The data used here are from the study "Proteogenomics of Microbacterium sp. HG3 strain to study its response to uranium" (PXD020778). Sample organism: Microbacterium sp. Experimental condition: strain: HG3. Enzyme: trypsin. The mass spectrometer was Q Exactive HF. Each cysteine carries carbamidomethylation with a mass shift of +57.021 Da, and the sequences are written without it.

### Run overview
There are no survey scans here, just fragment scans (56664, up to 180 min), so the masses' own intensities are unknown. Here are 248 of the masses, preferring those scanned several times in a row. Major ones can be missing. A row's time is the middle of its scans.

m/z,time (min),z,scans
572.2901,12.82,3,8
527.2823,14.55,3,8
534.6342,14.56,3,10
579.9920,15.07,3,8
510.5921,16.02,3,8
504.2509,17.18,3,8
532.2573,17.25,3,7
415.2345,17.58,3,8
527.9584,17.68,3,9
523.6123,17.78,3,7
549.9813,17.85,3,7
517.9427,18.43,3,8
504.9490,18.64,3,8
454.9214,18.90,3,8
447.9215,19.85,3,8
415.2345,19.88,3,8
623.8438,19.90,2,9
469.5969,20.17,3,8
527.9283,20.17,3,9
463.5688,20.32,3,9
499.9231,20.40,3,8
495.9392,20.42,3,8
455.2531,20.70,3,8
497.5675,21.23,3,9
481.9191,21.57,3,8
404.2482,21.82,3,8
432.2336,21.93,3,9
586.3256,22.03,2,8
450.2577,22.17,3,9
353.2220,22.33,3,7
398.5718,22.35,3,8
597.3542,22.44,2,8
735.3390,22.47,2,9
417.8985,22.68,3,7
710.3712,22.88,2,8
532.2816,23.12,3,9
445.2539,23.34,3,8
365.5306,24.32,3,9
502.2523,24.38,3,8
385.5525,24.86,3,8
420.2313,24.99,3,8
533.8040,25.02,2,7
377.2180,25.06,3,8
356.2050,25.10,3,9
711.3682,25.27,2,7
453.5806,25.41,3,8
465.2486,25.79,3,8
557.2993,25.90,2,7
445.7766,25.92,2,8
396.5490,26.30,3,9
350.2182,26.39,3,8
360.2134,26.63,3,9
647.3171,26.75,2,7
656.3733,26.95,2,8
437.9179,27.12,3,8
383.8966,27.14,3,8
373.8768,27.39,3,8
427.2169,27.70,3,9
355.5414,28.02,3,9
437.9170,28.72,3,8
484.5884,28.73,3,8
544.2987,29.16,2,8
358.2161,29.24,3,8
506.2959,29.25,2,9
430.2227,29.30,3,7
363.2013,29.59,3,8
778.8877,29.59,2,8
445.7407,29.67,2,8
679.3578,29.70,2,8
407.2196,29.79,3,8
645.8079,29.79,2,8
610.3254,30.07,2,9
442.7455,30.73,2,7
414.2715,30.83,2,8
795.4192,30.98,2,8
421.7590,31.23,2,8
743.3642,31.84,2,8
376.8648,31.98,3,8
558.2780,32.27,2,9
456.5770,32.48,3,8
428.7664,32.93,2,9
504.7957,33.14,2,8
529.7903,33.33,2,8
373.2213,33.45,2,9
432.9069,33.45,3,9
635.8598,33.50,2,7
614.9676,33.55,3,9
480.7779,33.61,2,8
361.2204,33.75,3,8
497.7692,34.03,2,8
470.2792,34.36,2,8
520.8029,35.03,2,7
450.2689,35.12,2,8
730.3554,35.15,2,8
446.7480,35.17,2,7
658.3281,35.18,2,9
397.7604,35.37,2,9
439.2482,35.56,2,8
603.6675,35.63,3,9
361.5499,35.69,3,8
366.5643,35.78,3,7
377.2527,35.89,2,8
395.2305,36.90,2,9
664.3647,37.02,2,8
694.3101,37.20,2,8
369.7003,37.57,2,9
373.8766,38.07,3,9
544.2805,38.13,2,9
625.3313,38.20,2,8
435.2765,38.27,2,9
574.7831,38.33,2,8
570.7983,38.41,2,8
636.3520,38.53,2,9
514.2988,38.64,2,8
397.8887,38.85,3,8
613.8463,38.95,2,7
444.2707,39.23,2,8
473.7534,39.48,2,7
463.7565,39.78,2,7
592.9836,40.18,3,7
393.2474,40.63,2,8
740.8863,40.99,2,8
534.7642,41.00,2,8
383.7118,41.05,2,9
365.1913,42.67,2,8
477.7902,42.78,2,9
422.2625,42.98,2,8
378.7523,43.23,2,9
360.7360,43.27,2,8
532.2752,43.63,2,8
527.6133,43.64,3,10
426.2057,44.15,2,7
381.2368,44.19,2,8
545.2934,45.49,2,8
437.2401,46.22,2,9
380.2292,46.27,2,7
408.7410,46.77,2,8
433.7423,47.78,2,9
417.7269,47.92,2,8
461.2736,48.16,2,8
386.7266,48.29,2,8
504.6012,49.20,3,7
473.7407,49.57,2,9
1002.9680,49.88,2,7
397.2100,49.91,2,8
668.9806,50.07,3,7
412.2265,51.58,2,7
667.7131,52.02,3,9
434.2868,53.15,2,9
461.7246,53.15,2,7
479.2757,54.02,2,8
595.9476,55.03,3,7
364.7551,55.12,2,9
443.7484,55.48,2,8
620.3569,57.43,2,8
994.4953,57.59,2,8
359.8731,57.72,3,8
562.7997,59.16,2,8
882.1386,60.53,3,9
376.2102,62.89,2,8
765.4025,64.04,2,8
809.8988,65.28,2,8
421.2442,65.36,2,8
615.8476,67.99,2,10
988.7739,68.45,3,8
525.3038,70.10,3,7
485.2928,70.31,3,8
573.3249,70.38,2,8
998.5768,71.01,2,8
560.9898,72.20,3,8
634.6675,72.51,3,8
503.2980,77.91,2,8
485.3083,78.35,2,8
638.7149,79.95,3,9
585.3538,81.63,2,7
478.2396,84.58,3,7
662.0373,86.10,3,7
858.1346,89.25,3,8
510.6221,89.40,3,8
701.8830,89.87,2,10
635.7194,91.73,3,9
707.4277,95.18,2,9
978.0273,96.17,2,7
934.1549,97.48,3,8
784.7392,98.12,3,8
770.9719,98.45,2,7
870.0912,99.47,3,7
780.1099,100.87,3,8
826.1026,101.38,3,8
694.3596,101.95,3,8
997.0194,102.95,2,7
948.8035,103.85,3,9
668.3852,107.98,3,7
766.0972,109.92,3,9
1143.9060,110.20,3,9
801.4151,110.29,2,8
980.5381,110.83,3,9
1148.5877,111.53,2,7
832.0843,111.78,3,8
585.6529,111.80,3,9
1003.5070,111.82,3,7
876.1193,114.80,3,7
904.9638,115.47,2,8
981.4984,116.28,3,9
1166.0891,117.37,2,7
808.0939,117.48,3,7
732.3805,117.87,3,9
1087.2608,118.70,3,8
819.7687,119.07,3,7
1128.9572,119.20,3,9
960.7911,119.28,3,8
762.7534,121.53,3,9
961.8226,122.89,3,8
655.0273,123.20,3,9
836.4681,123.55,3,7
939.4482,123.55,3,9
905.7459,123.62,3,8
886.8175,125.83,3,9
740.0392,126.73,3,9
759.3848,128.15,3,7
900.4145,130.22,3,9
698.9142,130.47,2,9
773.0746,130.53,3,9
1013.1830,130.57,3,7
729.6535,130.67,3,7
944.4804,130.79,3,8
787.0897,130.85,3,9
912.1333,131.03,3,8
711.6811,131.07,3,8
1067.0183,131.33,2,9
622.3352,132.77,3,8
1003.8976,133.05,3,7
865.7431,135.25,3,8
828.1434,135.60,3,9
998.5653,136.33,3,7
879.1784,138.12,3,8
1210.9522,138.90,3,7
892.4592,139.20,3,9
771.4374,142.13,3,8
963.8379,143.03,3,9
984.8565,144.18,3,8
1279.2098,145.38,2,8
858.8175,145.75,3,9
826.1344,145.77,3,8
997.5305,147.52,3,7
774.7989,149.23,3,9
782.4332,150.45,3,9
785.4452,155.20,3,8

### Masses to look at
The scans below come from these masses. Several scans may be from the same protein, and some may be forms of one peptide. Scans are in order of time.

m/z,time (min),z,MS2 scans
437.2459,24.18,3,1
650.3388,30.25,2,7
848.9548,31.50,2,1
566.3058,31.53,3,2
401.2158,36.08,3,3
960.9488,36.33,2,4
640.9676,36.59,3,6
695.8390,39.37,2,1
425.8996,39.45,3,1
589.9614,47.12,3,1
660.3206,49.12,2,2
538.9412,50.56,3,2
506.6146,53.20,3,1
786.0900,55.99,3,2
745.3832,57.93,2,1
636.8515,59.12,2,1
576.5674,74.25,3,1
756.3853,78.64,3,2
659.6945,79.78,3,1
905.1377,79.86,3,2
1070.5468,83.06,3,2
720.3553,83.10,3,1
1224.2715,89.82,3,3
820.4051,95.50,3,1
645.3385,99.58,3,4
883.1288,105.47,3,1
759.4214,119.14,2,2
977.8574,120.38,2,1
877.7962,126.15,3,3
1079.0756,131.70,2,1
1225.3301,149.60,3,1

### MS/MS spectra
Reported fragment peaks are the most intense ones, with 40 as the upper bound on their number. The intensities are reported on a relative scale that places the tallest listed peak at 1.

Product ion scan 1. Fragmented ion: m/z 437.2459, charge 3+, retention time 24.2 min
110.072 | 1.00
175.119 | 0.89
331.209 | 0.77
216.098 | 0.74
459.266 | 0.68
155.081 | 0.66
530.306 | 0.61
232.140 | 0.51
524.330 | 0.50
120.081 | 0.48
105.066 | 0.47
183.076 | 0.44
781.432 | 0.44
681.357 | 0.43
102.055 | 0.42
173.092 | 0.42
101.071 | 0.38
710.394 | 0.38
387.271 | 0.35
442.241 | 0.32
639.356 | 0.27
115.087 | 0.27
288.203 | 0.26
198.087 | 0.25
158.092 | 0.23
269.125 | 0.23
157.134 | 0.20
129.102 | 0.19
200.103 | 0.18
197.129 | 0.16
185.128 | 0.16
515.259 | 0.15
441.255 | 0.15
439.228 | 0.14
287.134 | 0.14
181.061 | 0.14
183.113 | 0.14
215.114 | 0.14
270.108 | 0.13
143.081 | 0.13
Suggested sequence: LTHSLEVAQVGR, 99%
Protein: Deoxyguanosinetriphosphate triphosphohydrolase (F6W70_09465, A0AAD4A0A5, Microbacterium maritypicum)
Ions assigned:
110.072 | 1.00 <imm H>
175.119 | 0.89 <y1>
331.209 | 0.77 <y3>
216.098 | 0.74 <?>
459.266 | 0.68 <y4>
155.081 | 0.66 <?>
530.306 | 0.61 <y5>
232.140 | 0.51 <y2>
524.330 | 0.50 <?>
120.081 | 0.48 <?>
105.066 | 0.47 <?>
183.076 | 0.44 <?>
781.432 | 0.44 <?>
681.357 | 0.43 <b6>
102.055 | 0.42 <imm E>
173.092 | 0.42 <?>
101.071 | 0.38 <imm Q>
710.394 | 0.38 <?>
387.271 | 0.35 <?>
442.241 | 0.32 <y4-NH3>
639.356 | 0.27 <?>
115.087 | 0.27 <?>
288.203 | 0.26 <?>
198.087 | 0.25 <?>
158.092 | 0.23 <y1-NH3>
269.125 | 0.23 <?>
157.134 | 0.20 <?>
129.102 | 0.19 <?>
200.103 | 0.18 <AQ internal>
197.129 | 0.16 <b2-H2O>
185.128 | 0.16 <?>
515.259 | 0.15 <?>
441.255 | 0.15 <y4-H2O>
439.228 | 0.14 <b4>
287.134 | 0.14 <?>
181.061 | 0.14 <?>
183.113 | 0.14 <?>
215.114 | 0.14 <y2-NH3>
270.108 | 0.13 <?>
143.081 | 0.13 <?>
Likely co-fragmented peptide: EASQIAADHVLR (3+, m/z 437.23): 288.203 y2, 387.271 y3, 524.330 y4, 639.356 y5, 710.394 y6, 781.432 y7

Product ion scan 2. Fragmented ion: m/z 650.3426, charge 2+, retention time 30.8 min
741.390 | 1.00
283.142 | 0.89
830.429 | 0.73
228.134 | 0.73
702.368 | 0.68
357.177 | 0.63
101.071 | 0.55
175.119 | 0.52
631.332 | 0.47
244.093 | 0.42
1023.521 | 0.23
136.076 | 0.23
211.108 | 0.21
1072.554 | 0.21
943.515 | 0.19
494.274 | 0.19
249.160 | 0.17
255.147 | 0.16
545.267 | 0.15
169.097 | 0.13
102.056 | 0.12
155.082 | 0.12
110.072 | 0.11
Suggested sequence: LNELQAHFATR, 99%
Protein: CobQ/CobB/MinD/ParA nucleotide binding domain-containing protein (MLI01_11030, A0A4Y4B396, Microbacterium maritypicum)
Ions assigned:
741.390 | 1.00 <?>
283.142 | 0.89 <?>
830.429 | 0.73 <y7>
228.134 | 0.73 <b2>
702.368 | 0.68 <y6>
357.177 | 0.63 <b3>
101.071 | 0.55 <imm Q>
175.119 | 0.52 <y1>
631.332 | 0.47 <y5>
244.093 | 0.42 <NE internal>
1023.521 | 0.23 <?>
136.076 | 0.23 <?>
211.108 | 0.21 <b2-NH3>
1072.554 | 0.21 <y9>
943.515 | 0.19 <y8>
494.274 | 0.19 <y4>
249.160 | 0.17 <?>
255.147 | 0.16 <?>
545.267 | 0.15 <?>
169.097 | 0.13 <?>
102.056 | 0.12 <imm E>
155.082 | 0.12 <?>
110.072 | 0.11 <imm H>

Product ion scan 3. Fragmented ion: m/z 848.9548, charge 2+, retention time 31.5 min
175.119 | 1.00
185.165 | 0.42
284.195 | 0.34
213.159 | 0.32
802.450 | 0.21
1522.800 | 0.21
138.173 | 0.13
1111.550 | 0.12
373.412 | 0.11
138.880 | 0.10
Suggested sequence: VIAVDANPDRGTLAER, 90%
Protein: CobQ/CobB/MinD/ParA nucleotide binding domain-containing protein (MLI01_11030, A0A4Y4B396, Microbacterium maritypicum)
Ions assigned:
175.119 | 1.00 <y1>
185.165 | 0.42 <a2>
284.195 | 0.34 <b3>
213.159 | 0.32 <b2>
802.450 | 0.21 <y7>
1522.800 | 0.21 <b15>
138.173 | 0.13 <?>
1111.550 | 0.12 <y10-NH3>
373.412 | 0.11 <?>
138.880 | 0.10 <?>

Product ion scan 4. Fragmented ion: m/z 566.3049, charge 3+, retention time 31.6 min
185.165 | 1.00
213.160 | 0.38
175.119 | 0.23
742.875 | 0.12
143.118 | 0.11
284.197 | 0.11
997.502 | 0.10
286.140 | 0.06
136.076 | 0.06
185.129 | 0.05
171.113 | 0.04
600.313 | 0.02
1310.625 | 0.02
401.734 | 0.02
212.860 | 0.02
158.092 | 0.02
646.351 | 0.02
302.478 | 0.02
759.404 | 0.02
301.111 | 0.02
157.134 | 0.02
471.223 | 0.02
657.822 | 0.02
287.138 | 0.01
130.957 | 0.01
The same neutral mass as scan 3, at another charge and at about the same time. Recurring here: that scan's b2, b3 and y1.
Suggested sequence: VIAVDANPDRGTLAER, 90%
Protein: CobQ/CobB/MinD/ParA nucleotide binding domain-containing protein (MLI01_11030, A0A4Y4B396, Microbacterium maritypicum)
Ions assigned:
185.165 | 1.00 <a2>
213.160 | 0.38 <b2>
175.119 | 0.23 <y1>
742.875 | 0.12 <y14^2>
143.118 | 0.11 <AV-CO internal>
284.197 | 0.11 <b3>
997.502 | 0.10 <y9-NH3>
286.140 | 0.06 <AVD internal>
136.076 | 0.06 <?>
185.129 | 0.05 <IA internal>
171.113 | 0.04 <AV internal>
600.313 | 0.02 <y11^2>
1310.625 | 0.02 <?>
401.734 | 0.02 <y7^2>
212.860 | 0.02 <?>
158.092 | 0.02 <y1-NH3>
646.351 | 0.02 <y6>
302.478 | 0.02 <?>
759.404 | 0.02 <?>
301.111 | 0.02 <?>
157.134 | 0.02 <IA-CO internal>
471.223 | 0.02 <?>
657.822 | 0.02 <y12^2>
287.138 | 0.01 <y2-NH3>
130.957 | 0.01 <?>

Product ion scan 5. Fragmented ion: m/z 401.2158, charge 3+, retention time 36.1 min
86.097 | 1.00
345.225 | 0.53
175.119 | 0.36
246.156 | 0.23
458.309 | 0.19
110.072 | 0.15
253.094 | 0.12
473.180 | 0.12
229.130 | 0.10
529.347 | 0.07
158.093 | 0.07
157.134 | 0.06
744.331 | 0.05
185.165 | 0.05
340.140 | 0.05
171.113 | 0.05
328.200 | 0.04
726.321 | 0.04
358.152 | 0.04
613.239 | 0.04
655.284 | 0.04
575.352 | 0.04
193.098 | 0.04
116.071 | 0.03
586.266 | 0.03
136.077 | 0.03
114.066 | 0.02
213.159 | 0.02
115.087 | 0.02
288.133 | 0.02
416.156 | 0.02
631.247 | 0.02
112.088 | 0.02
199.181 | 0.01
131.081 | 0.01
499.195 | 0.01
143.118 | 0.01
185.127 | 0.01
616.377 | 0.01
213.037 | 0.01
Suggested sequence: GYHDISAIVAR, 99%
Protein: CobQ/CobB/MinD/ParA nucleotide binding domain-containing protein (MLI01_11030, A0A4Y4B396, Microbacterium maritypicum)
Ions assigned:
86.097 | 1.00 <imm L/I>
345.225 | 0.53 <y3>
175.119 | 0.36 <y1>
246.156 | 0.23 <y2>
458.309 | 0.19 <y4>
110.072 | 0.15 <imm H>
253.094 | 0.12 <HD internal>
473.180 | 0.12 <b4>
229.130 | 0.10 <y2-NH3>
529.347 | 0.07 <y5>
158.093 | 0.07 <y1-NH3>
157.134 | 0.06 <AI-CO internal>
744.331 | 0.05 <b7>
185.165 | 0.05 <IV-CO internal>
340.140 | 0.05 <b3-H2O>
171.113 | 0.05 <VA internal>
328.200 | 0.04 <y3-NH3>
726.321 | 0.04 <b7-H2O>
358.152 | 0.04 <b3>
613.239 | 0.04 <?>
655.284 | 0.04 <b6-H2O>
575.352 | 0.04 <?>
193.098 | 0.04 <a2>
116.071 | 0.03 <?>
586.266 | 0.03 <b5>
136.077 | 0.03 <imm Y>
114.066 | 0.02 <?>
213.159 | 0.02 <IV internal>
115.087 | 0.02 <?>
288.133 | 0.02 <?>
416.156 | 0.02 <YHD internal>
631.247 | 0.02 <?>
112.088 | 0.02 <imm R-NH3>
199.181 | 0.01 <?>
131.081 | 0.01 <?>
499.195 | 0.01 <?>
143.118 | 0.01 <VA-CO internal>
185.127 | 0.01 <AI internal>
616.377 | 0.01 <y6>
213.037 | 0.01 <?>

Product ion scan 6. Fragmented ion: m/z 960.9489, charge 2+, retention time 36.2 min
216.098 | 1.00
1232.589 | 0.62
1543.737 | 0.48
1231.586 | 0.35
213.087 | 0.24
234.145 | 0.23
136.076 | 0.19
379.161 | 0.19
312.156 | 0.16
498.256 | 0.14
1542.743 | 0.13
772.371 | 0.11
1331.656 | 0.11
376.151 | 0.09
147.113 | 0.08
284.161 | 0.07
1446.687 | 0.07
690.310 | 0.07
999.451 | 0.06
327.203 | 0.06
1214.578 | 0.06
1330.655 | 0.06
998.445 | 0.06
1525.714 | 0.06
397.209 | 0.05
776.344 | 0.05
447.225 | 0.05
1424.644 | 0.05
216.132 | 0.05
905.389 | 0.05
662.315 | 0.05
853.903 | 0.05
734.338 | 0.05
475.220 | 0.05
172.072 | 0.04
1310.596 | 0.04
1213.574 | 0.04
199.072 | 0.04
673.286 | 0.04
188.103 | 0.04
Suggested sequence: TNYPDVPTKEYDTYSK, 99%
Protein: Glutamate ABC transporter substrate-binding protein (NMQ05_06635, A0ACD4BA15, Microbacterium maritypicum)
Ions assigned:
216.098 | 1.00 <b2>
1232.589 | 0.62 <?>
1543.737 | 0.48 <?>
1231.586 | 0.35 <y10>
213.087 | 0.24 <PD internal>
234.145 | 0.23 <y2>
136.076 | 0.19 <imm Y>
379.161 | 0.19 <b3>
312.156 | 0.16 <PDV internal>
498.256 | 0.14 <y4>
1542.743 | 0.13 <y13>
772.371 | 0.11 <?>
1331.656 | 0.11 <?>
376.151 | 0.09 <YPD internal>
147.113 | 0.08 <y1>
284.161 | 0.07 <?>
1446.687 | 0.07 <?>
690.310 | 0.07 <b6>
999.451 | 0.06 <?>
327.203 | 0.06 <PTK internal>
1214.578 | 0.06 <y10-H2O isotope>
1330.655 | 0.06 <y11>
998.445 | 0.06 <?>
1525.714 | 0.06 <y13-NH3>
397.209 | 0.05 <y3>
776.344 | 0.05 <y6>
447.225 | 0.05 <?>
1424.644 | 0.05 <?>
216.132 | 0.05 <y2-H2O>
905.389 | 0.05 <y7>
662.315 | 0.05 <a6>
853.903 | 0.05 <?>
734.338 | 0.05 <PTKEYD internal>
475.220 | 0.05 <YPDV internal>
172.072 | 0.04 <?>
1310.596 | 0.04 <?>
1213.574 | 0.04 <y10-H2O>
199.072 | 0.04 <b2-NH3>
673.286 | 0.04 <b6-NH3>
188.103 | 0.04 <a2>

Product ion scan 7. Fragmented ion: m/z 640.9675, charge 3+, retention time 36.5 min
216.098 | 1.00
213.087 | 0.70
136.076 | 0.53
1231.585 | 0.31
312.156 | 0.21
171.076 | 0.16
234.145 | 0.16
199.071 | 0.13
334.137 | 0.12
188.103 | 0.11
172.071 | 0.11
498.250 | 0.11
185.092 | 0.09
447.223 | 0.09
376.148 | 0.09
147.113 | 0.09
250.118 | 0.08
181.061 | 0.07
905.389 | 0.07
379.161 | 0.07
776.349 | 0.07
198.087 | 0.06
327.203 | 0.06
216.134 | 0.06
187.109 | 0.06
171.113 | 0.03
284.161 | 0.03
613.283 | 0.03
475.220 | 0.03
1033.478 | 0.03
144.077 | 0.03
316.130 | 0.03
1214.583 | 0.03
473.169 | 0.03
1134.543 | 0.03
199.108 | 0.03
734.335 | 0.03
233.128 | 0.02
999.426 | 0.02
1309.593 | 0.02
The same neutral mass as scan 6, at another charge and at about the same time. Shared peaks include scan 6's b2, b3, y1, y2, y6, y7 and y10.
Suggested sequence: TNYPDVPTKEYDTYSK, 99%
Protein: Glutamate ABC transporter substrate-binding protein (NMQ05_06635, A0ACD4BA15, Microbacterium maritypicum)
Ions assigned:
216.098 | 1.00 <b2>
213.087 | 0.70 <PD internal>
136.076 | 0.53 <imm Y>
1231.585 | 0.31 <y10>
312.156 | 0.21 <PDV internal>
171.076 | 0.16 <?>
234.145 | 0.16 <y2>
199.071 | 0.13 <b2-NH3>
334.137 | 0.12 <?>
188.103 | 0.11 <a2>
172.071 | 0.11 <?>
498.250 | 0.11 <?>
185.092 | 0.09 <PD-CO internal>
447.223 | 0.09 <?>
376.148 | 0.09 <YPD internal>
147.113 | 0.09 <y1>
250.118 | 0.08 <?>
181.061 | 0.07 <?>
905.389 | 0.07 <y7>
379.161 | 0.07 <b3>
776.349 | 0.07 <y6>
198.087 | 0.06 <b2-H2O>
327.203 | 0.06 <PTK internal>
216.134 | 0.06 <y2-H2O>
187.109 | 0.06 <?>
171.113 | 0.03 <?>
284.161 | 0.03 <?>
613.283 | 0.03 <y5>
475.220 | 0.03 <YPDV internal>
1033.478 | 0.03 <y8>
144.077 | 0.03 <?>
316.130 | 0.03 <?>
1214.583 | 0.03 <?>
473.169 | 0.03 <?>
1134.543 | 0.03 <?>
199.108 | 0.03 <y3^2>
734.335 | 0.03 <PTKEYD internal>
233.128 | 0.02 <?>
999.426 | 0.02 <?>
1309.593 | 0.02 <?>

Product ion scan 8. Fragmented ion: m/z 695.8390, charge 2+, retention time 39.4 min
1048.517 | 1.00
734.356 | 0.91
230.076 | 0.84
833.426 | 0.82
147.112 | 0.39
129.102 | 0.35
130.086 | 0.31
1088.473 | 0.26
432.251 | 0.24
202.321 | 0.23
Suggested sequence: NDLSQVCAAGSIR, 90%
Ions assigned:
1048.517 | 1.00 <y10>
734.356 | 0.91 <y7>
230.076 | 0.84 <b2>
833.426 | 0.82 <y8>
147.112 | 0.39 <?>
129.102 | 0.35 <?>
130.086 | 0.31 <?>
1088.473 | 0.26 <?>
432.251 | 0.24 <y4>
202.321 | 0.23 <?>

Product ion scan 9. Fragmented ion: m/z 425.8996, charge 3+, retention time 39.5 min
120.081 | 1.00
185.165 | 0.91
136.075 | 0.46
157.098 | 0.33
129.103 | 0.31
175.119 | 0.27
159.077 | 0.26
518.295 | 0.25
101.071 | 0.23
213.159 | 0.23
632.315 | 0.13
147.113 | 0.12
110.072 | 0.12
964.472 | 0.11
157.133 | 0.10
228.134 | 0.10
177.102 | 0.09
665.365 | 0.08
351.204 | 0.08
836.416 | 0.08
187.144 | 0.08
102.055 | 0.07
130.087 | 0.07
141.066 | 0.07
Suggested sequence: IVVGAGFSGHGFK, 99%
Protein: FAD-dependent oxidoreductase (F6W70_14255, A0AAD3X357, Microbacterium maritypicum)
Ions assigned:
120.081 | 1.00 <imm F>
185.165 | 0.91 <a2>
136.075 | 0.46 <?>
157.098 | 0.33 <VG internal>
129.103 | 0.31 <y1-H2O>
175.119 | 0.27 <?>
159.077 | 0.26 <?>
518.295 | 0.25 <?>
101.071 | 0.23 <?>
213.159 | 0.23 <b2>
632.315 | 0.13 <y6>
147.113 | 0.12 <y1>
110.072 | 0.12 <imm H>
964.472 | 0.11 <y10>
157.133 | 0.10 <?>
228.134 | 0.10 <VGA internal>
177.102 | 0.09 <?>
665.365 | 0.08 <?>
351.204 | 0.08 <y3>
836.416 | 0.08 <y8>
187.144 | 0.08 <?>
102.055 | 0.07 <?>
130.087 | 0.07 <y1-NH3>
141.066 | 0.07 <?>

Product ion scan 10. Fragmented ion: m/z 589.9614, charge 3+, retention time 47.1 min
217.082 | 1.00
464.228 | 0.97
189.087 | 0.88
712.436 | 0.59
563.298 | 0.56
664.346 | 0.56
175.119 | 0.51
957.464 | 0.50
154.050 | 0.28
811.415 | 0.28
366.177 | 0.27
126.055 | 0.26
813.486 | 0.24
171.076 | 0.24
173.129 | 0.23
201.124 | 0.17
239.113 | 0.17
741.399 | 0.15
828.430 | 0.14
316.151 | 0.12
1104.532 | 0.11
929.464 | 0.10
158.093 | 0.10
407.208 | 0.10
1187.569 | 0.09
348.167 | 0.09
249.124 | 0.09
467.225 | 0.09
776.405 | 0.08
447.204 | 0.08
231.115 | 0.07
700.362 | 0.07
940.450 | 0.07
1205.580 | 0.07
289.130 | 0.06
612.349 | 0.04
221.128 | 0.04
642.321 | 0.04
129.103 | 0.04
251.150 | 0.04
Suggested sequence: SEVLRDQEFTVGTMR, 99%
Ions assigned:
217.082 | 1.00 <b2>
464.228 | 0.97 <y4>
189.087 | 0.88 <a2>
712.436 | 0.59 <?>
563.298 | 0.56 <y5>
664.346 | 0.56 <y6>
175.119 | 0.51 <y1>
957.464 | 0.50 <b8>
154.050 | 0.28 <?>
811.415 | 0.28 <y7>
366.177 | 0.27 <?>
126.055 | 0.26 <?>
813.486 | 0.24 <?>
171.076 | 0.24 <?>
173.129 | 0.23 <TV-CO internal>
201.124 | 0.17 <TV internal>
239.113 | 0.17 <?>
741.399 | 0.15 <?>
828.430 | 0.14 <?>
316.151 | 0.12 <b3>
1104.532 | 0.11 <b9>
929.464 | 0.10 <a8>
158.093 | 0.10 <y1-NH3>
407.208 | 0.10 <y3>
1187.569 | 0.09 <b10-H2O>
348.167 | 0.09 <?>
249.124 | 0.09 <FT internal>
467.225 | 0.09 <?>
776.405 | 0.08 <y13^2>
447.204 | 0.08 <y4-NH3>
231.115 | 0.07 <FT-H2O internal>
700.362 | 0.07 <b6>
940.450 | 0.07 <y8>
1205.580 | 0.07 <b10>
289.130 | 0.06 <y2-NH3>
612.349 | 0.04 <?>
221.128 | 0.04 <FT-CO internal>
642.321 | 0.04 <?>
129.103 | 0.04 <?>
251.150 | 0.04 <?>

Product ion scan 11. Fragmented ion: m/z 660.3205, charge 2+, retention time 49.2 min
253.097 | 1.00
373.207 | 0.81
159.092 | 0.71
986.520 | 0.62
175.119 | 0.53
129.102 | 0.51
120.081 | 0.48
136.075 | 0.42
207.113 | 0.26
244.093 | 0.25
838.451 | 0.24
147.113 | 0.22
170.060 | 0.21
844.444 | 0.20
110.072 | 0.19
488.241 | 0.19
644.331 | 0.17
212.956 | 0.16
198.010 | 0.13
Suggested sequence: WM[Oxidation]AASLGVDPEK, 99%
Protein: Glutamate ABC transporter substrate-binding protein (NMQ05_06635, A0ACD4BA15, Microbacterium maritypicum)
Ions assigned:
253.097 | 1.00 <?>
373.207 | 0.81 <y3>
159.092 | 0.71 <imm W>
986.520 | 0.62 <y10>
175.119 | 0.53 <?>
129.102 | 0.51 <y1-H2O>
120.081 | 0.48 <?>
136.075 | 0.42 <?>
207.113 | 0.26 <?>
244.093 | 0.25 <?>
838.451 | 0.24 <?>
147.113 | 0.22 <y1>
170.060 | 0.21 <?>
844.444 | 0.20 <y8>
110.072 | 0.19 <?>
488.241 | 0.19 <y4>
644.331 | 0.17 <y6>
212.956 | 0.16 <?>
198.010 | 0.13 <?>

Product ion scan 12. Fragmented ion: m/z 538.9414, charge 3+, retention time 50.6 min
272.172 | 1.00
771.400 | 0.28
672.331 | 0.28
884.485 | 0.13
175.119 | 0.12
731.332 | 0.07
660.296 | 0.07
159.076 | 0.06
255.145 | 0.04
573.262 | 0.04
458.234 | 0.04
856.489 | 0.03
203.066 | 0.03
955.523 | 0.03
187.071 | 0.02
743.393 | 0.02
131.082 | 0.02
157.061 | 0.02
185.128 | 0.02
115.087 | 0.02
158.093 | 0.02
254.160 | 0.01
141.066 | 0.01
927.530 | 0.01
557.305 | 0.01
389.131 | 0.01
Suggested sequence: DATRLDVLASDADPR, 99%
Protein: CobQ/CobB/MinD/ParA nucleotide binding domain-containing protein (MLI01_11030, A0A4Y4B396, Microbacterium maritypicum)
Ions assigned:
272.172 | 1.00 <y2>
771.400 | 0.28 <b7>
672.331 | 0.28 <b6>
884.485 | 0.13 <b8>
175.119 | 0.12 <y1>
731.332 | 0.07 <y7>
660.296 | 0.07 <y6>
159.076 | 0.06 <a2>
255.145 | 0.04 <y2-NH3>
573.262 | 0.04 <y5>
458.234 | 0.04 <y4>
856.489 | 0.03 <a8>
203.066 | 0.03 <SD internal>
955.523 | 0.03 <b9>
187.071 | 0.02 <b2>
743.393 | 0.02 <?>
131.082 | 0.02 <?>
157.061 | 0.02 <?>
185.128 | 0.02 <LA internal>
115.087 | 0.02 <?>
158.093 | 0.02 <y1-NH3>
254.160 | 0.01 <y2-H2O>
141.066 | 0.01 <?>
927.530 | 0.01 <a9>
557.305 | 0.01 <b5>
389.131 | 0.01 <SDAD internal>

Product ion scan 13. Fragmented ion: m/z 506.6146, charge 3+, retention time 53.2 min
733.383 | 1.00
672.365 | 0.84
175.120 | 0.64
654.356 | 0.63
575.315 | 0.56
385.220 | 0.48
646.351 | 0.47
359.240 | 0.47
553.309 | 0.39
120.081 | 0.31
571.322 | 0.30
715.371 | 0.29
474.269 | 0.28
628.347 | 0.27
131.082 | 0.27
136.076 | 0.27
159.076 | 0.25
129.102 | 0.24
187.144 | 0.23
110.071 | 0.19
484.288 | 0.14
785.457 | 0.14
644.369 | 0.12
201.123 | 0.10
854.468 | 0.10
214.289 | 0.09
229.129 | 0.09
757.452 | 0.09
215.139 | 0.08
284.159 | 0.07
Suggested sequence: RIDVSTLSATDLAR, 99%
Ions assigned:
733.383 | 1.00 <y7>
672.365 | 0.84 <b6>
175.120 | 0.64 <y1>
654.356 | 0.63 <b6-H2O>
575.315 | 0.56 <y5>
385.220 | 0.48 <b3>
646.351 | 0.47 <y6>
359.240 | 0.47 <y3>
553.309 | 0.39 <b5-H2O>
120.081 | 0.31 <?>
571.322 | 0.30 <b5>
715.371 | 0.29 <y7-H2O>
474.269 | 0.28 <y4>
628.347 | 0.27 <y6-H2O>
131.082 | 0.27 <SA-CO internal>
136.076 | 0.27 <?>
159.076 | 0.25 <SA internal>
129.102 | 0.24 <?>
187.144 | 0.23 <TL-CO internal>
110.071 | 0.19 <?>
484.288 | 0.14 <b4>
785.457 | 0.14 <b7>
644.369 | 0.12 <a6>
201.123 | 0.10 <LS internal>
854.468 | 0.10 <b8-H2O>
214.289 | 0.09 <?>
229.129 | 0.09 <y2-NH3>
757.452 | 0.09 <a7>
215.139 | 0.08 <TL internal>
284.159 | 0.07 <?>

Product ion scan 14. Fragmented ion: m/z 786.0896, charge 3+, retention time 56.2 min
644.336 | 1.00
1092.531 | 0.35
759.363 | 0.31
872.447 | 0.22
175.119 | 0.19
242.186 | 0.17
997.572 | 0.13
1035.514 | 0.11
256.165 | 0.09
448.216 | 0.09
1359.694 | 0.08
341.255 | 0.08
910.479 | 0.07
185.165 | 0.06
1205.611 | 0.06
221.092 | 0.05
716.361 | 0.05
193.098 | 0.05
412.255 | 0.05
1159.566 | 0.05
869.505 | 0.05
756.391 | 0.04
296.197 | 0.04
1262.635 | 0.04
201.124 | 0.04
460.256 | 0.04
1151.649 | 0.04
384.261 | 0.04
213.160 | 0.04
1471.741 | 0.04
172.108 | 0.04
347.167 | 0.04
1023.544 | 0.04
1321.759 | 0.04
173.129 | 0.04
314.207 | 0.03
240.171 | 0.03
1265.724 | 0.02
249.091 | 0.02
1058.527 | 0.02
Suggested sequence: IKVGVKEDQPGLGYLDPVTGDR, 99%
Protein: Glutamate ABC transporter substrate-binding protein (NMQ05_06635, A0ACD4BA15, Microbacterium maritypicum)
Ions assigned:
644.336 | 1.00 <y6>
1092.531 | 0.35 <y10>
759.363 | 0.31 <y7>
872.447 | 0.22 <y8>
175.119 | 0.19 <y1>
242.186 | 0.17 <b2>
997.572 | 0.13 <b9>
1035.514 | 0.11 <y9>
256.165 | 0.09 <VGV internal>
448.216 | 0.09 <y4>
1359.694 | 0.08 <y13>
341.255 | 0.08 <b3>
910.479 | 0.07 <?>
185.165 | 0.06 <?>
1205.611 | 0.06 <y11>
221.092 | 0.05 <GY internal>
716.361 | 0.05 <?>
193.098 | 0.05 <GY-CO internal>
412.255 | 0.05 <?>
1159.566 | 0.05 <?>
869.505 | 0.05 <b8>
756.391 | 0.04 <?>
296.197 | 0.04 <?>
1262.635 | 0.04 <y12>
201.124 | 0.04 <VT internal>
460.256 | 0.04 <?>
1151.649 | 0.04 <b11>
384.261 | 0.04 <KVGV internal>
213.160 | 0.04 <?>
1471.741 | 0.04 <?>
172.108 | 0.04 <?>
347.167 | 0.04 <y3>
1023.544 | 0.04 <?>
1321.759 | 0.04 <b13>
173.129 | 0.04 <VT-CO internal>
314.207 | 0.03 <?>
240.171 | 0.03 <b5-H2O^2>
1265.724 | 0.02 <?>
249.091 | 0.02 <?>
1058.527 | 0.02 <?>

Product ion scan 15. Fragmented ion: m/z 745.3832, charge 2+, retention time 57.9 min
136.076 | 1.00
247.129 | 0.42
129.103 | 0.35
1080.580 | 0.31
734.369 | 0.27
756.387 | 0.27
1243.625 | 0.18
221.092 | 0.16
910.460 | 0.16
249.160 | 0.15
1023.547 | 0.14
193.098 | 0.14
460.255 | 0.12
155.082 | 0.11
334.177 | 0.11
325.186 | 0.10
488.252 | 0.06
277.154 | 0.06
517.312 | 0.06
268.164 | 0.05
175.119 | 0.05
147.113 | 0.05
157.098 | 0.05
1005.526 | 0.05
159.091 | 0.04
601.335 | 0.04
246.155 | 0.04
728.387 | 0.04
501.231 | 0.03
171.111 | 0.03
Suggested sequence: VGVKEDQPGLGYLD, 85%
Protein: Glutamate ABC transporter substrate-binding protein (NMQ05_06635, A0ACD4BA15, Microbacterium maritypicum)
Ions assigned:
136.076 | 1.00 <imm Y>
247.129 | 0.42 <y2>
129.103 | 0.35 <a2>
1080.580 | 0.31 <b11>
734.369 | 0.27 <y7>
756.387 | 0.27 <b7>
1243.625 | 0.18 <b12>
221.092 | 0.16 <GY internal>
910.460 | 0.16 <b9>
249.160 | 0.15 <YL-CO internal>
1023.547 | 0.14 <b10>
193.098 | 0.14 <GY-CO internal>
460.255 | 0.12 <?>
155.082 | 0.11 <PG internal>
334.177 | 0.11 <LGY internal>
325.186 | 0.10 <PGLG internal>
488.252 | 0.06 <PGLGY internal>
277.154 | 0.06 <YL internal>
517.312 | 0.06 <?>
268.164 | 0.05 <PGL internal>
175.119 | 0.05 <?>
147.113 | 0.05 <?>
157.098 | 0.05 <b2>
1005.526 | 0.05 <b10-H2O>
159.091 | 0.04 <?>
601.335 | 0.04 <PGLGYL internal>
246.155 | 0.04 <?>
728.387 | 0.04 <?>
501.231 | 0.03 <KEDQ internal>
171.111 | 0.03 <GL internal>

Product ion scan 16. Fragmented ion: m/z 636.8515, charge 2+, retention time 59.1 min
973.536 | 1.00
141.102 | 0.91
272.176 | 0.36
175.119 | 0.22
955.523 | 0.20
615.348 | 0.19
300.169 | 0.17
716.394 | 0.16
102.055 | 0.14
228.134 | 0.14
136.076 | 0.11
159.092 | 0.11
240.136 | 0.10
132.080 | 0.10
Suggested sequence: IWGTVTPTEIR, 90%
Ions assigned:
973.536 | 1.00 <y9>
141.102 | 0.91 <?>
272.176 | 0.36 <a2>
175.119 | 0.22 <y1>
955.523 | 0.20 <y9-H2O>
615.348 | 0.19 <y5>
300.169 | 0.17 <b2>
716.394 | 0.16 <y6>
102.055 | 0.14 <imm E>
228.134 | 0.14 <?>
136.076 | 0.11 <?>
159.092 | 0.11 <imm W>
240.136 | 0.10 <?>
132.080 | 0.10 <?>

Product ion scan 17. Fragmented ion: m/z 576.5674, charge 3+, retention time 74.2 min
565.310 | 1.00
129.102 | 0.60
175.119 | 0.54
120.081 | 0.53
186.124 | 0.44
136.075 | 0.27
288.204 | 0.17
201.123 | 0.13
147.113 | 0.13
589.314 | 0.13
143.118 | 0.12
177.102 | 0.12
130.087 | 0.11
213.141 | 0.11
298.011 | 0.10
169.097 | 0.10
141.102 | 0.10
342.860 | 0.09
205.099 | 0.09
Suggested sequence: unidentified

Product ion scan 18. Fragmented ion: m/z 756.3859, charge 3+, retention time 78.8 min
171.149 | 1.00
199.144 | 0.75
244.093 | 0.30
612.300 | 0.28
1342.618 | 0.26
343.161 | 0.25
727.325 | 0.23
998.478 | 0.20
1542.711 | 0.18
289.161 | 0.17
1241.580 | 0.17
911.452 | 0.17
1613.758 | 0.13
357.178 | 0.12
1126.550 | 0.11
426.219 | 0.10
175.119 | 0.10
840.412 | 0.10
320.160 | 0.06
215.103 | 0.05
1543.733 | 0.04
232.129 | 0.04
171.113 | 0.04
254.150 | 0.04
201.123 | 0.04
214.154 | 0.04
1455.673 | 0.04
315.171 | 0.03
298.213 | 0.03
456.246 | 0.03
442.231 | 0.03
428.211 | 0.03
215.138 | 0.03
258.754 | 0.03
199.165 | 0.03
Suggested sequence: VVVDQIASLTDQSAIDWHNR, 99%
Protein: Deoxyguanosinetriphosphate triphosphohydrolase (F6W70_09465, A0AAD4A0A5, Microbacterium maritypicum)
Ions assigned:
171.149 | 1.00 <a2>
199.144 | 0.75 <b2>
244.093 | 0.30 <DQ internal>
612.300 | 0.28 <y4>
1342.618 | 0.26 <y11>
343.161 | 0.25 <VDQ internal>
727.325 | 0.23 <y5>
998.478 | 0.20 <y8>
1542.711 | 0.18 <y13>
289.161 | 0.17 <y2>
1241.580 | 0.17 <y10>
911.452 | 0.17 <y7>
1613.758 | 0.13 <y14>
357.178 | 0.12 <DQI internal>
1126.550 | 0.11 <y9>
426.219 | 0.10 <y3>
175.119 | 0.10 <y1>
840.412 | 0.10 <y6>
320.160 | 0.06 <?>
215.103 | 0.05 <VD internal>
1543.733 | 0.04 <?>
232.129 | 0.04 <?>
171.113 | 0.04 <?>
254.150 | 0.04 <?>
201.123 | 0.04 <SL internal>
214.154 | 0.04 <?>
1455.673 | 0.04 <y12>
315.171 | 0.03 <?>
298.213 | 0.03 <b3>
456.246 | 0.03 <VDQI internal>
442.231 | 0.03 <VVDQ internal>
428.211 | 0.03 <DQIA internal>
215.138 | 0.03 <LT internal>
258.754 | 0.03 <?>
199.165 | 0.03 <?>

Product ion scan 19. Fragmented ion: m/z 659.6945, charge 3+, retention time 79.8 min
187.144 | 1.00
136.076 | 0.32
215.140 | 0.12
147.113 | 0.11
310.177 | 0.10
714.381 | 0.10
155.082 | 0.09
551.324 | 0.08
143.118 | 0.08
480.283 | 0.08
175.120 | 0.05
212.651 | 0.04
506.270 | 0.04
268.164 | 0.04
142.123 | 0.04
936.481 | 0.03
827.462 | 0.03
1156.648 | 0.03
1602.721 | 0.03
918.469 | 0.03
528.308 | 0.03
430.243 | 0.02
Suggested sequence: TIPGITHTESLLYAGLYK, 90%
Ions assigned:
187.144 | 1.00 <a2>
136.076 | 0.32 <imm Y>
215.140 | 0.12 <b2>
147.113 | 0.11 <y1>
310.177 | 0.10 <y2>
714.381 | 0.10 <y6>
155.082 | 0.09 <PG internal>
551.324 | 0.08 <y5>
143.118 | 0.08 <?>
480.283 | 0.08 <y4>
175.120 | 0.05 <?>
212.651 | 0.04 <?>
506.270 | 0.04 <PGITH internal>
268.164 | 0.04 <?>
142.123 | 0.04 <?>
936.481 | 0.03 <?>
827.462 | 0.03 <y7>
1156.648 | 0.03 <?>
1602.721 | 0.03 <?>
918.469 | 0.03 <?>
528.308 | 0.03 <?>
430.243 | 0.02 <?>

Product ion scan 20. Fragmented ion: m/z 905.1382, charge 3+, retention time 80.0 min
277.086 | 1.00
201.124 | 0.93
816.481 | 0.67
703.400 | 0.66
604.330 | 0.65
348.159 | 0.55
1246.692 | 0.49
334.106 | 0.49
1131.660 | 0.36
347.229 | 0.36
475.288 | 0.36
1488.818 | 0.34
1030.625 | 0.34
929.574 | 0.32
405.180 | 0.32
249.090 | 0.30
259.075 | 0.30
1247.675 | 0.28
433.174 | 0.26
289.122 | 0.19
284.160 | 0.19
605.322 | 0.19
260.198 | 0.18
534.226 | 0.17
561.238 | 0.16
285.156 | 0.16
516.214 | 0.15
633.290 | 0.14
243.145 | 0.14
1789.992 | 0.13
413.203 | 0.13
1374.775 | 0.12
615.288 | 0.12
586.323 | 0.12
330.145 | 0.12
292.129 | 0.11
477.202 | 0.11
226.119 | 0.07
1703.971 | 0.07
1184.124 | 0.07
Suggested sequence: SIM[Oxidation]EGVQYSTINKDTTLLVEQSIK, 99%
Ions assigned:
277.086 | 1.00 <M[Oxidation]E internal>
201.124 | 0.93 <b2>
816.481 | 0.67 <y7>
703.400 | 0.66 <y6>
604.330 | 0.65 <y5>
348.159 | 0.55 <b3>
1246.692 | 0.49 <y11>
334.106 | 0.49 <M[Oxidation]EG internal>
1131.660 | 0.36 <y10>
347.229 | 0.36 <y3>
475.288 | 0.36 <y4>
1488.818 | 0.34 <y13>
1030.625 | 0.34 <y9>
929.574 | 0.32 <y8>
405.180 | 0.32 <?>
249.090 | 0.30 <M[Oxidation]E-CO internal>
259.075 | 0.30 <M[Oxidation]E-H2O internal>
1247.675 | 0.28 <?>
433.174 | 0.26 <M[Oxidation]EGV internal>
289.122 | 0.19 <?>
284.160 | 0.19 <b3-CH4SO>
605.322 | 0.19 <?>
260.198 | 0.18 <y2>
534.226 | 0.17 <b5>
561.238 | 0.16 <?>
285.156 | 0.16 <GVQ internal>
516.214 | 0.15 <b5-H2O>
633.290 | 0.14 <b6>
243.145 | 0.14 <NK internal>
1789.992 | 0.13 <y16>
413.203 | 0.13 <b4-CH4SO>
1374.775 | 0.12 <y12>
615.288 | 0.12 <b6-H2O>
586.323 | 0.12 <y5-H2O>
330.145 | 0.12 <b3-H2O>
292.129 | 0.11 <QY internal>
477.202 | 0.11 <b4>
226.119 | 0.07 <?>
1703.971 | 0.07 <?>
1184.124 | 0.07 <?>

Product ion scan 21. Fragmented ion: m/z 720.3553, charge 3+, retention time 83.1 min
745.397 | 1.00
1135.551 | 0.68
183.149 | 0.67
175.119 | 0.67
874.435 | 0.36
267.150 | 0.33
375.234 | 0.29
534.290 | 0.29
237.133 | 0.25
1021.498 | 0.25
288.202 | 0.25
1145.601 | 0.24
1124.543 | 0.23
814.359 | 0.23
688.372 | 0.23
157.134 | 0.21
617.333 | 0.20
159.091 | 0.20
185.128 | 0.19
Suggested sequence: ALNEWAEPIGGFEGNAQSLR, 98%
Protein: Deoxyguanosinetriphosphate triphosphohydrolase (F6W70_09465, A0AAD4A0A5, Microbacterium maritypicum)
Ions assigned:
745.397 | 1.00 <y7>
1135.551 | 0.68 <y11>
183.149 | 0.67 <?>
175.119 | 0.67 <y1>
874.435 | 0.36 <y8>
267.150 | 0.33 <?>
375.234 | 0.29 <y3>
534.290 | 0.29 <?>
237.133 | 0.25 <?>
1021.498 | 0.25 <y9>
288.202 | 0.25 <y2>
1145.601 | 0.24 <?>
1124.543 | 0.23 <?>
814.359 | 0.23 <?>
688.372 | 0.23 <y6>
157.134 | 0.21 <a2>
617.333 | 0.20 <?>
159.091 | 0.20 <imm W>
185.128 | 0.19 <b2>

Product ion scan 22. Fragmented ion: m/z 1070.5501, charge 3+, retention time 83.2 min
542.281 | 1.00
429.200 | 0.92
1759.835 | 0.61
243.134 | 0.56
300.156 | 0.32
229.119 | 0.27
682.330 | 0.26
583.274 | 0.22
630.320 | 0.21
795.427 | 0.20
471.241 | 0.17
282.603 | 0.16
Suggested sequence: EIIDAIPGADLEVIPDHGHGTLISDSEPAAR isolated at M+1, 60%
Protein: Dihydrolipoamide acetyltransferase (MLI01_00900, A0A4Y4B067, Microbacterium maritypicum), if the peptide is right
Ions assigned:
542.281 | 1.00 <b5>
429.200 | 0.92 <ADLE internal>
1759.835 | 0.61 <y17>
243.134 | 0.56 <b2>
300.156 | 0.32 <IDA internal>
229.119 | 0.27 <ID internal>
682.330 | 0.26 <?>
583.274 | 0.22 <PGADLE internal>
630.320 | 0.21 <y6>
795.427 | 0.20 <?>
471.241 | 0.17 <b4>
282.603 | 0.16 <?>

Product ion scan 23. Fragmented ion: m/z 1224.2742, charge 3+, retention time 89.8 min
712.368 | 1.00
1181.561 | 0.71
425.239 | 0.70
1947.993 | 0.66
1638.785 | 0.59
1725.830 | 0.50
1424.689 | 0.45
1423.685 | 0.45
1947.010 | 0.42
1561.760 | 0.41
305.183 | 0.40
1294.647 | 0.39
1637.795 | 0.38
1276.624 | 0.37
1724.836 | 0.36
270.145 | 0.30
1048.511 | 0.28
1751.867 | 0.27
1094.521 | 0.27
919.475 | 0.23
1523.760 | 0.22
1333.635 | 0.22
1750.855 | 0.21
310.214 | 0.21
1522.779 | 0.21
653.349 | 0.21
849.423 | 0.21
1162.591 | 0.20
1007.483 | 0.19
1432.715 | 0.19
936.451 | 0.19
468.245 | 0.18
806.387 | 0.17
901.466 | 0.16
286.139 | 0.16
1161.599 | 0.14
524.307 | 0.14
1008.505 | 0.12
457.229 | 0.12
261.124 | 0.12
Suggested sequence: STVSSDKTIELDGVEYPVIDVEISSASHPFYTGK, 99%
Protein: Large ribosomal subunit protein bL31B (rpmE2, A0A147F5Q9, Microbacterium testaceum)
Ions assigned:
712.368 | 1.00 <y6>
1181.561 | 0.71 <y11>
425.239 | 0.70 <PVID internal>
1947.993 | 0.66 <?>
1638.785 | 0.59 <y15 isotope>
1725.830 | 0.50 <b32-NH3^2>
1424.689 | 0.45 <y26-NH3^2>
1423.685 | 0.45 <y13>
1947.010 | 0.42 <y18>
1561.760 | 0.41 <b15>
305.183 | 0.40 <y3>
1294.647 | 0.39 <y12>
1637.795 | 0.38 <y15>
1276.624 | 0.37 <b12>
1724.836 | 0.36 <b16>
270.145 | 0.30 <b3-H2O>
1048.511 | 0.28 <b10>
1751.867 | 0.27 <y16 isotope>
1094.521 | 0.27 <y10>
919.475 | 0.23 <b9>
1523.760 | 0.22 <?>
1333.635 | 0.22 <b13>
1750.855 | 0.21 <y16>
310.214 | 0.21 <PVI internal>
1522.779 | 0.21 <y14>
653.349 | 0.21 <PVIDVE internal>
849.423 | 0.21 <y7>
1162.591 | 0.20 <?>
1007.483 | 0.19 <y9>
1432.715 | 0.19 <b14>
936.451 | 0.19 <y8>
468.245 | 0.18 <y4>
806.387 | 0.17 <b8>
901.466 | 0.16 <b9-H2O>
286.139 | 0.16 <LDG internal>
1161.599 | 0.14 <b11>
524.307 | 0.14 <PVIDV internal>
1008.505 | 0.12 <b19-H2O^2>
457.229 | 0.12 <IDVE internal>
261.124 | 0.12 <YP internal>

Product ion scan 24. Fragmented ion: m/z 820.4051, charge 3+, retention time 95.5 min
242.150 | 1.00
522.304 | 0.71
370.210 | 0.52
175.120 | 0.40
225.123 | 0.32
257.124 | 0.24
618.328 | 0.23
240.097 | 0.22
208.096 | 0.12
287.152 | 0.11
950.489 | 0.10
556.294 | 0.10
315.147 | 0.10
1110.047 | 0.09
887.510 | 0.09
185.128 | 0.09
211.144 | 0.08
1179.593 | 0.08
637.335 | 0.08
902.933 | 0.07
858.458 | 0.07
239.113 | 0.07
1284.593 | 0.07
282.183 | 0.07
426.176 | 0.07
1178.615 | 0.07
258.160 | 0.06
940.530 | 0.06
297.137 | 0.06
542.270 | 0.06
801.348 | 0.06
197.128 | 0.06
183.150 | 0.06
Suggested sequence: IQQWVGYDFTRDELADALYR, 90%
Protein: Deoxyguanosinetriphosphate triphosphohydrolase (F6W70_09465, A0AAD4A0A5, Microbacterium maritypicum)
Ions assigned:
242.150 | 1.00 <b2>
522.304 | 0.71 <y4>
370.210 | 0.52 <b3>
175.120 | 0.40 <y1>
225.123 | 0.32 <b2-NH3>
257.124 | 0.24 <QQ internal>
618.328 | 0.23 <?>
240.097 | 0.22 <?>
208.096 | 0.12 <?>
287.152 | 0.11 <QW-CO internal>
950.489 | 0.10 <y8>
556.294 | 0.10 <b4>
315.147 | 0.10 <QW internal>
1110.047 | 0.09 <?>
887.510 | 0.09 <?>
185.128 | 0.09 <LA internal>
211.144 | 0.08 <?>
1179.593 | 0.08 <?>
637.335 | 0.08 <y5>
902.933 | 0.07 <y15^2>
858.458 | 0.07 <?>
239.113 | 0.07 <?>
1284.593 | 0.07 <?>
282.183 | 0.07 <?>
426.176 | 0.07 <?>
1178.615 | 0.07 <?>
258.160 | 0.06 <?>
940.530 | 0.06 <?>
297.137 | 0.06 <?>
542.270 | 0.06 <?>
801.348 | 0.06 <?>
197.128 | 0.06 <?>
183.150 | 0.06 <?>

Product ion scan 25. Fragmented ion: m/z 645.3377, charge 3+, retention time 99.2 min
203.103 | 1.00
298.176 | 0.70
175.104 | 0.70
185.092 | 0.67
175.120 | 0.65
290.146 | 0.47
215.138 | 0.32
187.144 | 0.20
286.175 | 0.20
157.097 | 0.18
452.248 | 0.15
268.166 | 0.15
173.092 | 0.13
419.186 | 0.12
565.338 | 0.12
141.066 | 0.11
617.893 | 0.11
Suggested sequence: TTITALLGM[Oxidation]ALADAREDR, 60%
Protein: CobQ/CobB/MinD/ParA nucleotide binding domain-containing protein (MLI01_11030, A0A4Y4B396, Microbacterium maritypicum), if the peptide is right
Ions assigned:
203.103 | 1.00 <b2>
298.176 | 0.70 <b3-H2O>
175.104 | 0.70 <?>
185.092 | 0.67 <b2-H2O>
175.120 | 0.65 <y1>
290.146 | 0.47 <y2>
215.138 | 0.32 <TI internal>
187.144 | 0.20 <TI-CO internal>
286.175 | 0.20 <ITA internal>
157.097 | 0.18 <?>
452.248 | 0.15 <?>
268.166 | 0.15 <ITA-H2O internal>
173.092 | 0.13 <TA internal>
419.186 | 0.12 <y3>
565.338 | 0.12 <?>
141.066 | 0.11 <?>
617.893 | 0.11 <?>

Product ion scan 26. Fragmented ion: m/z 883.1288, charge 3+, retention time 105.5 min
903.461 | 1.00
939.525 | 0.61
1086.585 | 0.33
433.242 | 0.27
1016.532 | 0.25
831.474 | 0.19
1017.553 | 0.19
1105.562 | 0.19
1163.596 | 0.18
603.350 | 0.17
Suggested sequence: KAVSPDEVLFVIDAM[Oxidation]IGQDAVNTAK, 90%
Ions assigned:
903.461 | 1.00 <y9>
939.525 | 0.61 <b9>
1086.585 | 0.33 <b10>
433.242 | 0.27 <y4>
1016.532 | 0.25 <y10>
831.474 | 0.19 <?>
1017.553 | 0.19 <?>
1105.562 | 0.19 <?>
1163.596 | 0.18 <y11>
603.350 | 0.17 <y6>

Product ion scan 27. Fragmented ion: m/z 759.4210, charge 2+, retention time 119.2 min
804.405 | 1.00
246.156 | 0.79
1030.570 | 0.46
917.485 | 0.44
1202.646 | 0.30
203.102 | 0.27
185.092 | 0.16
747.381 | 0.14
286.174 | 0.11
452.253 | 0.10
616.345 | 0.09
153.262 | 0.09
Suggested sequence: TTITALLGMALADAR, 99%
Protein: CobQ/CobB/MinD/ParA nucleotide binding domain-containing protein (MLI01_11030, A0A4Y4B396, Microbacterium maritypicum)
Ions assigned:
804.405 | 1.00 <y8>
246.156 | 0.79 <y2>
1030.570 | 0.46 <y10>
917.485 | 0.44 <y9>
1202.646 | 0.30 <y12>
203.102 | 0.27 <b2>
185.092 | 0.16 <b2-H2O>
747.381 | 0.14 <y7>
286.174 | 0.11 <ITA internal>
452.253 | 0.10 <?>
616.345 | 0.09 <y6>
153.262 | 0.09 <?>

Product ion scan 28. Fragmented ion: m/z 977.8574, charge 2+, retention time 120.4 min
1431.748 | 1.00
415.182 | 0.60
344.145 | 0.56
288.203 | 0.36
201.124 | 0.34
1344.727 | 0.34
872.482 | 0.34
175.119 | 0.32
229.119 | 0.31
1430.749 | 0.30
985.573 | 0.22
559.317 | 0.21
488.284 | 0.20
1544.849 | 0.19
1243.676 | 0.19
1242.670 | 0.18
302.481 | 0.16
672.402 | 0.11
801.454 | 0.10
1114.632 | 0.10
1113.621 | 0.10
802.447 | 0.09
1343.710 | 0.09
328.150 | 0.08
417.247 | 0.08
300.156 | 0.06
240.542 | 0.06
Suggested sequence: none found

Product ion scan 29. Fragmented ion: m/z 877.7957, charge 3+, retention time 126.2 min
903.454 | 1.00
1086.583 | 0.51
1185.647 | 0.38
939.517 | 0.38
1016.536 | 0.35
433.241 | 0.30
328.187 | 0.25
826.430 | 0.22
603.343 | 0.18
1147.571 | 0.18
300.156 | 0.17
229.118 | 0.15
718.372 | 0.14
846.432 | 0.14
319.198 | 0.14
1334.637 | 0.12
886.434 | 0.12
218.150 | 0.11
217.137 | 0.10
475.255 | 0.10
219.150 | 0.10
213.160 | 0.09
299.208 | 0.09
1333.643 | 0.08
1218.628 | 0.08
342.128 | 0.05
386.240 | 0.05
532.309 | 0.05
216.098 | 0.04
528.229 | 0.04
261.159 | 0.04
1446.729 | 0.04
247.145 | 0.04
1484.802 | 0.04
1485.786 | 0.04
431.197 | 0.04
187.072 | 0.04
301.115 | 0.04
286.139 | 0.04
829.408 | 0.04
Compared with scan 26, the neutral mass is about 16.00 Da lighter. Recurring here: scan 26's b9, b10, y4, y6, y9 and y10. Moved by the same mass: scan 26's y11 to 1147.571.
Suggested sequence: KAVSPDEVLFVIDAMIGQDAVNTAK, 99%
Ions assigned:
903.454 | 1.00 <y9>
1086.583 | 0.51 <b10>
1185.647 | 0.38 <b11>
939.517 | 0.38 <b9>
1016.536 | 0.35 <y10>
433.241 | 0.30 <y4>
328.187 | 0.25 <VID internal>
826.430 | 0.22 <b8>
603.343 | 0.18 <y6>
1147.571 | 0.18 <y11>
300.156 | 0.17 <IDA internal>
229.118 | 0.15 <EV internal>
718.372 | 0.14 <y7>
846.432 | 0.14 <y8>
319.198 | 0.14 <y3>
1334.637 | 0.12 <y13 isotope>
886.434 | 0.12 <y9-NH3>
218.150 | 0.11 <y2>
217.137 | 0.10 <?>
475.255 | 0.10 <FVID internal>
219.150 | 0.10 <FV-CO internal>
213.160 | 0.09 <VL internal>
299.208 | 0.09 <b3>
1333.643 | 0.08 <y13>
1218.628 | 0.08 <?>
342.128 | 0.05 <PDE internal>
386.240 | 0.05 <b4>
532.309 | 0.05 <y5>
216.098 | 0.04 <NT internal>
528.229 | 0.04 <?>
261.159 | 0.04 <LF internal>
1446.729 | 0.04 <y14>
247.145 | 0.04 <FV internal>
1484.802 | 0.04 <b14>
1485.786 | 0.04 <?>
431.197 | 0.04 <IDAM internal>
187.072 | 0.04 <DA internal>
301.115 | 0.04 <GQD internal>
286.139 | 0.04 <DAV internal>
829.408 | 0.04 <y8-NH3>

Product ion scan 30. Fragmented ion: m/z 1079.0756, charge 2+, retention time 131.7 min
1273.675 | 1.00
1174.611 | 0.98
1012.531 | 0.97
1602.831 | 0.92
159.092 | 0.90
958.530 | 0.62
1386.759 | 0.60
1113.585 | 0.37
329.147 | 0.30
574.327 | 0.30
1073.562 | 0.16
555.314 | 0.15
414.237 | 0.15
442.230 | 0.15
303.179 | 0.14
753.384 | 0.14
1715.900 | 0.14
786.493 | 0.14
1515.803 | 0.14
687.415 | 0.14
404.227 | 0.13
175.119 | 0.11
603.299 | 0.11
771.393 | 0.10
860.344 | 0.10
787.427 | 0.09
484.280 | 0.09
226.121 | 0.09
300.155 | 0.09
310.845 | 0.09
Suggested sequence: AAADLLSEIVTDGDVLGLTAGR, 99%
Ions assigned:
1273.675 | 1.00 <y13>
1174.611 | 0.98 <y12>
1012.531 | 0.97 <?>
1602.831 | 0.92 <y16>
159.092 | 0.90 <?>
958.530 | 0.62 <y10>
1386.759 | 0.60 <y14>
1113.585 | 0.37 <?>
329.147 | 0.30 <b4>
574.327 | 0.30 <y6>
1073.562 | 0.16 <y11>
555.314 | 0.15 <b6>
414.237 | 0.15 <a5>
442.230 | 0.15 <b5>
303.179 | 0.14 <y3>
753.384 | 0.14 <b8-H2O>
1715.900 | 0.14 <y17>
786.493 | 0.14 <y8>
1515.803 | 0.14 <y15>
687.415 | 0.14 <y7>
404.227 | 0.13 <y4>
175.119 | 0.11 <y1>
603.299 | 0.11 <?>
771.393 | 0.10 <b8>
860.344 | 0.10 <?>
787.427 | 0.09 <?>
484.280 | 0.09 <?>
226.121 | 0.09 <?>
300.155 | 0.09 <ADL internal>
310.845 | 0.09 <?>

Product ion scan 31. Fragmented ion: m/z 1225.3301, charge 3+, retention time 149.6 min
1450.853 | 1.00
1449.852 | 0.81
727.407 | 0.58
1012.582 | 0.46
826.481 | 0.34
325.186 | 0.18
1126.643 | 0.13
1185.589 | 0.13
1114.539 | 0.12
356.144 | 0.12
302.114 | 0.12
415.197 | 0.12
Suggested sequence: DWLLESGAELAPEELIIADAAPVQISVIPAAIAER isolated at M+3, 55%
Ions assigned:
1450.853 | 1.00 <?>
1449.852 | 0.81 <?>
727.407 | 0.58 <y7>
1012.582 | 0.46 <?>
826.481 | 0.34 <?>
325.186 | 0.18 <PVQ internal>
1126.643 | 0.13 <?>
1185.589 | 0.13 <b11>
1114.539 | 0.12 <b10>
356.144 | 0.12 <PEE internal>
302.114 | 0.12 <b2>
415.197 | 0.12 <b3>

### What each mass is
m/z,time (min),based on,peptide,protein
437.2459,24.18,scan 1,LTHSLEVAQVGR,Deoxyguanosinetriphosphate triphosphohydrolase (A0AAD4A0A5)
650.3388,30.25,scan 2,LNELQAHFATR,CobQ/CobB/MinD/ParA nucleotide binding domain-containing protein (A0A4Y4B396)
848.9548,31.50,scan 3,VIAVDANPDRGTLAER,CobQ/CobB/MinD/ParA nucleotide binding domain-containing protein (A0A4Y4B396)
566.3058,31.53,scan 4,VIAVDANPDRGTLAER,CobQ/CobB/MinD/ParA nucleotide binding domain-containing protein (A0A4Y4B396)
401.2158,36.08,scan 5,GYHDISAIVAR,CobQ/CobB/MinD/ParA nucleotide binding domain-containing protein (A0A4Y4B396)
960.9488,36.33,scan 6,TNYPDVPTKEYDTYSK,Glutamate ABC transporter substrate-binding protein (A0ACD4BA15)
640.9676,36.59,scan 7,TNYPDVPTKEYDTYSK,Glutamate ABC transporter substrate-binding protein (A0ACD4BA15)
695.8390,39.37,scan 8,NDLSQVCAAGSIR,-
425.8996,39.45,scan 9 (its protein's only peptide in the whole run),IVVGAGFSGHGFK,FAD-dependent oxidoreductase (A0AAD3X357) (rests on one peptide)
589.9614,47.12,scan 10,SEVLRDQEFTVGTMR,-
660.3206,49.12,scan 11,WM[Oxidation]AASLGVDPEK,Glutamate ABC transporter substrate-binding protein (A0ACD4BA15)
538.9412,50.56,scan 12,DATRLDVLASDADPR,CobQ/CobB/MinD/ParA nucleotide binding domain-containing protein (A0A4Y4B396)
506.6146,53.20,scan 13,RIDVSTLSATDLAR,-
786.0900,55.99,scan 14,IKVGVKEDQPGLGYLDPVTGDR,Glutamate ABC transporter substrate-binding protein (A0ACD4BA15)
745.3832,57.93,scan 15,VGVKEDQPGLGYLD,Glutamate ABC transporter substrate-binding protein (A0ACD4BA15)
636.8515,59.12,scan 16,IWGTVTPTEIR,-
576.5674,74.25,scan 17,no label,-
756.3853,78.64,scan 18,VVVDQIASLTDQSAIDWHNR,Deoxyguanosinetriphosphate triphosphohydrolase (A0AAD4A0A5)
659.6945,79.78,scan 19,TIPGITHTESLLYAGLYK,-
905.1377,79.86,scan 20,SIM[Oxidation]EGVQYSTINKDTTLLVEQSIK,-
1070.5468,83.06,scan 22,EIIDAIPGADLEVIPDHGHGTLISDSEPAAR isolated at M+1 (uncertain),"Dihydrolipoamide acetyltransferase (A0A4Y4B067), if the peptide is right"
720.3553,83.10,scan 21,ALNEWAEPIGGFEGNAQSLR,Deoxyguanosinetriphosphate triphosphohydrolase (A0AAD4A0A5)
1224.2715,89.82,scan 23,STVSSDKTIELDGVEYPVIDVEISSASHPFYTGK,rpmE2
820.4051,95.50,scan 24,IQQWVGYDFTRDELADALYR,Deoxyguanosinetriphosphate triphosphohydrolase (A0AAD4A0A5)
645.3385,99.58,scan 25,TTITALLGM[Oxidation]ALADAREDR (uncertain),"CobQ/CobB/MinD/ParA nucleotide binding domain-containing protein (A0A4Y4B396), if the peptide is right"
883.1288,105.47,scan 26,KAVSPDEVLFVIDAM[Oxidation]IGQDAVNTAK,-
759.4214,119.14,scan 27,TTITALLGMALADAR,CobQ/CobB/MinD/ParA nucleotide binding domain-containing protein (A0A4Y4B396)
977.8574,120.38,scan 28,no label,-
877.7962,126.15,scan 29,KAVSPDEVLFVIDAMIGQDAVNTAK,-
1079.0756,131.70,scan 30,AAADLLSEIVTDGDVLGLTAGR,-
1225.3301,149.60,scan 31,DWLLESGAELAPEELIIADAAPVQISVIPAAIAER isolated at M+3 (uncertain),-

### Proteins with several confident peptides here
- Scans 1, 18, 21 and 24: 4 peptides of Deoxyguanosinetriphosphate triphosphohydrolase (F6W70_09465, A0AAD4A0A5, Microbacterium maritypicum). These scans cover residues 70-81, 115-134, 252-271 and 406-425 of its 461 residues.
- Scans 2, 3, 4, 5, 12 and 27: 5 peptides of CobQ/CobB/MinD/ParA nucleotide binding domain-containing protein (MLI01_11030, A0A4Y4B396, Microbacterium maritypicum). These scans cover residues 333-347, 351-366, 388-413 and 509-519 of its 567 residues. Scan 25 may belong here too.
- Scans 6, 7, 11, 14 and 15: 4 peptides of Glutamate ABC transporter substrate-binding protein (NMQ05_06635, A0ACD4BA15, Microbacterium maritypicum). These scans cover residues 71-92, 102-113 and 197-212 of its 305 residues.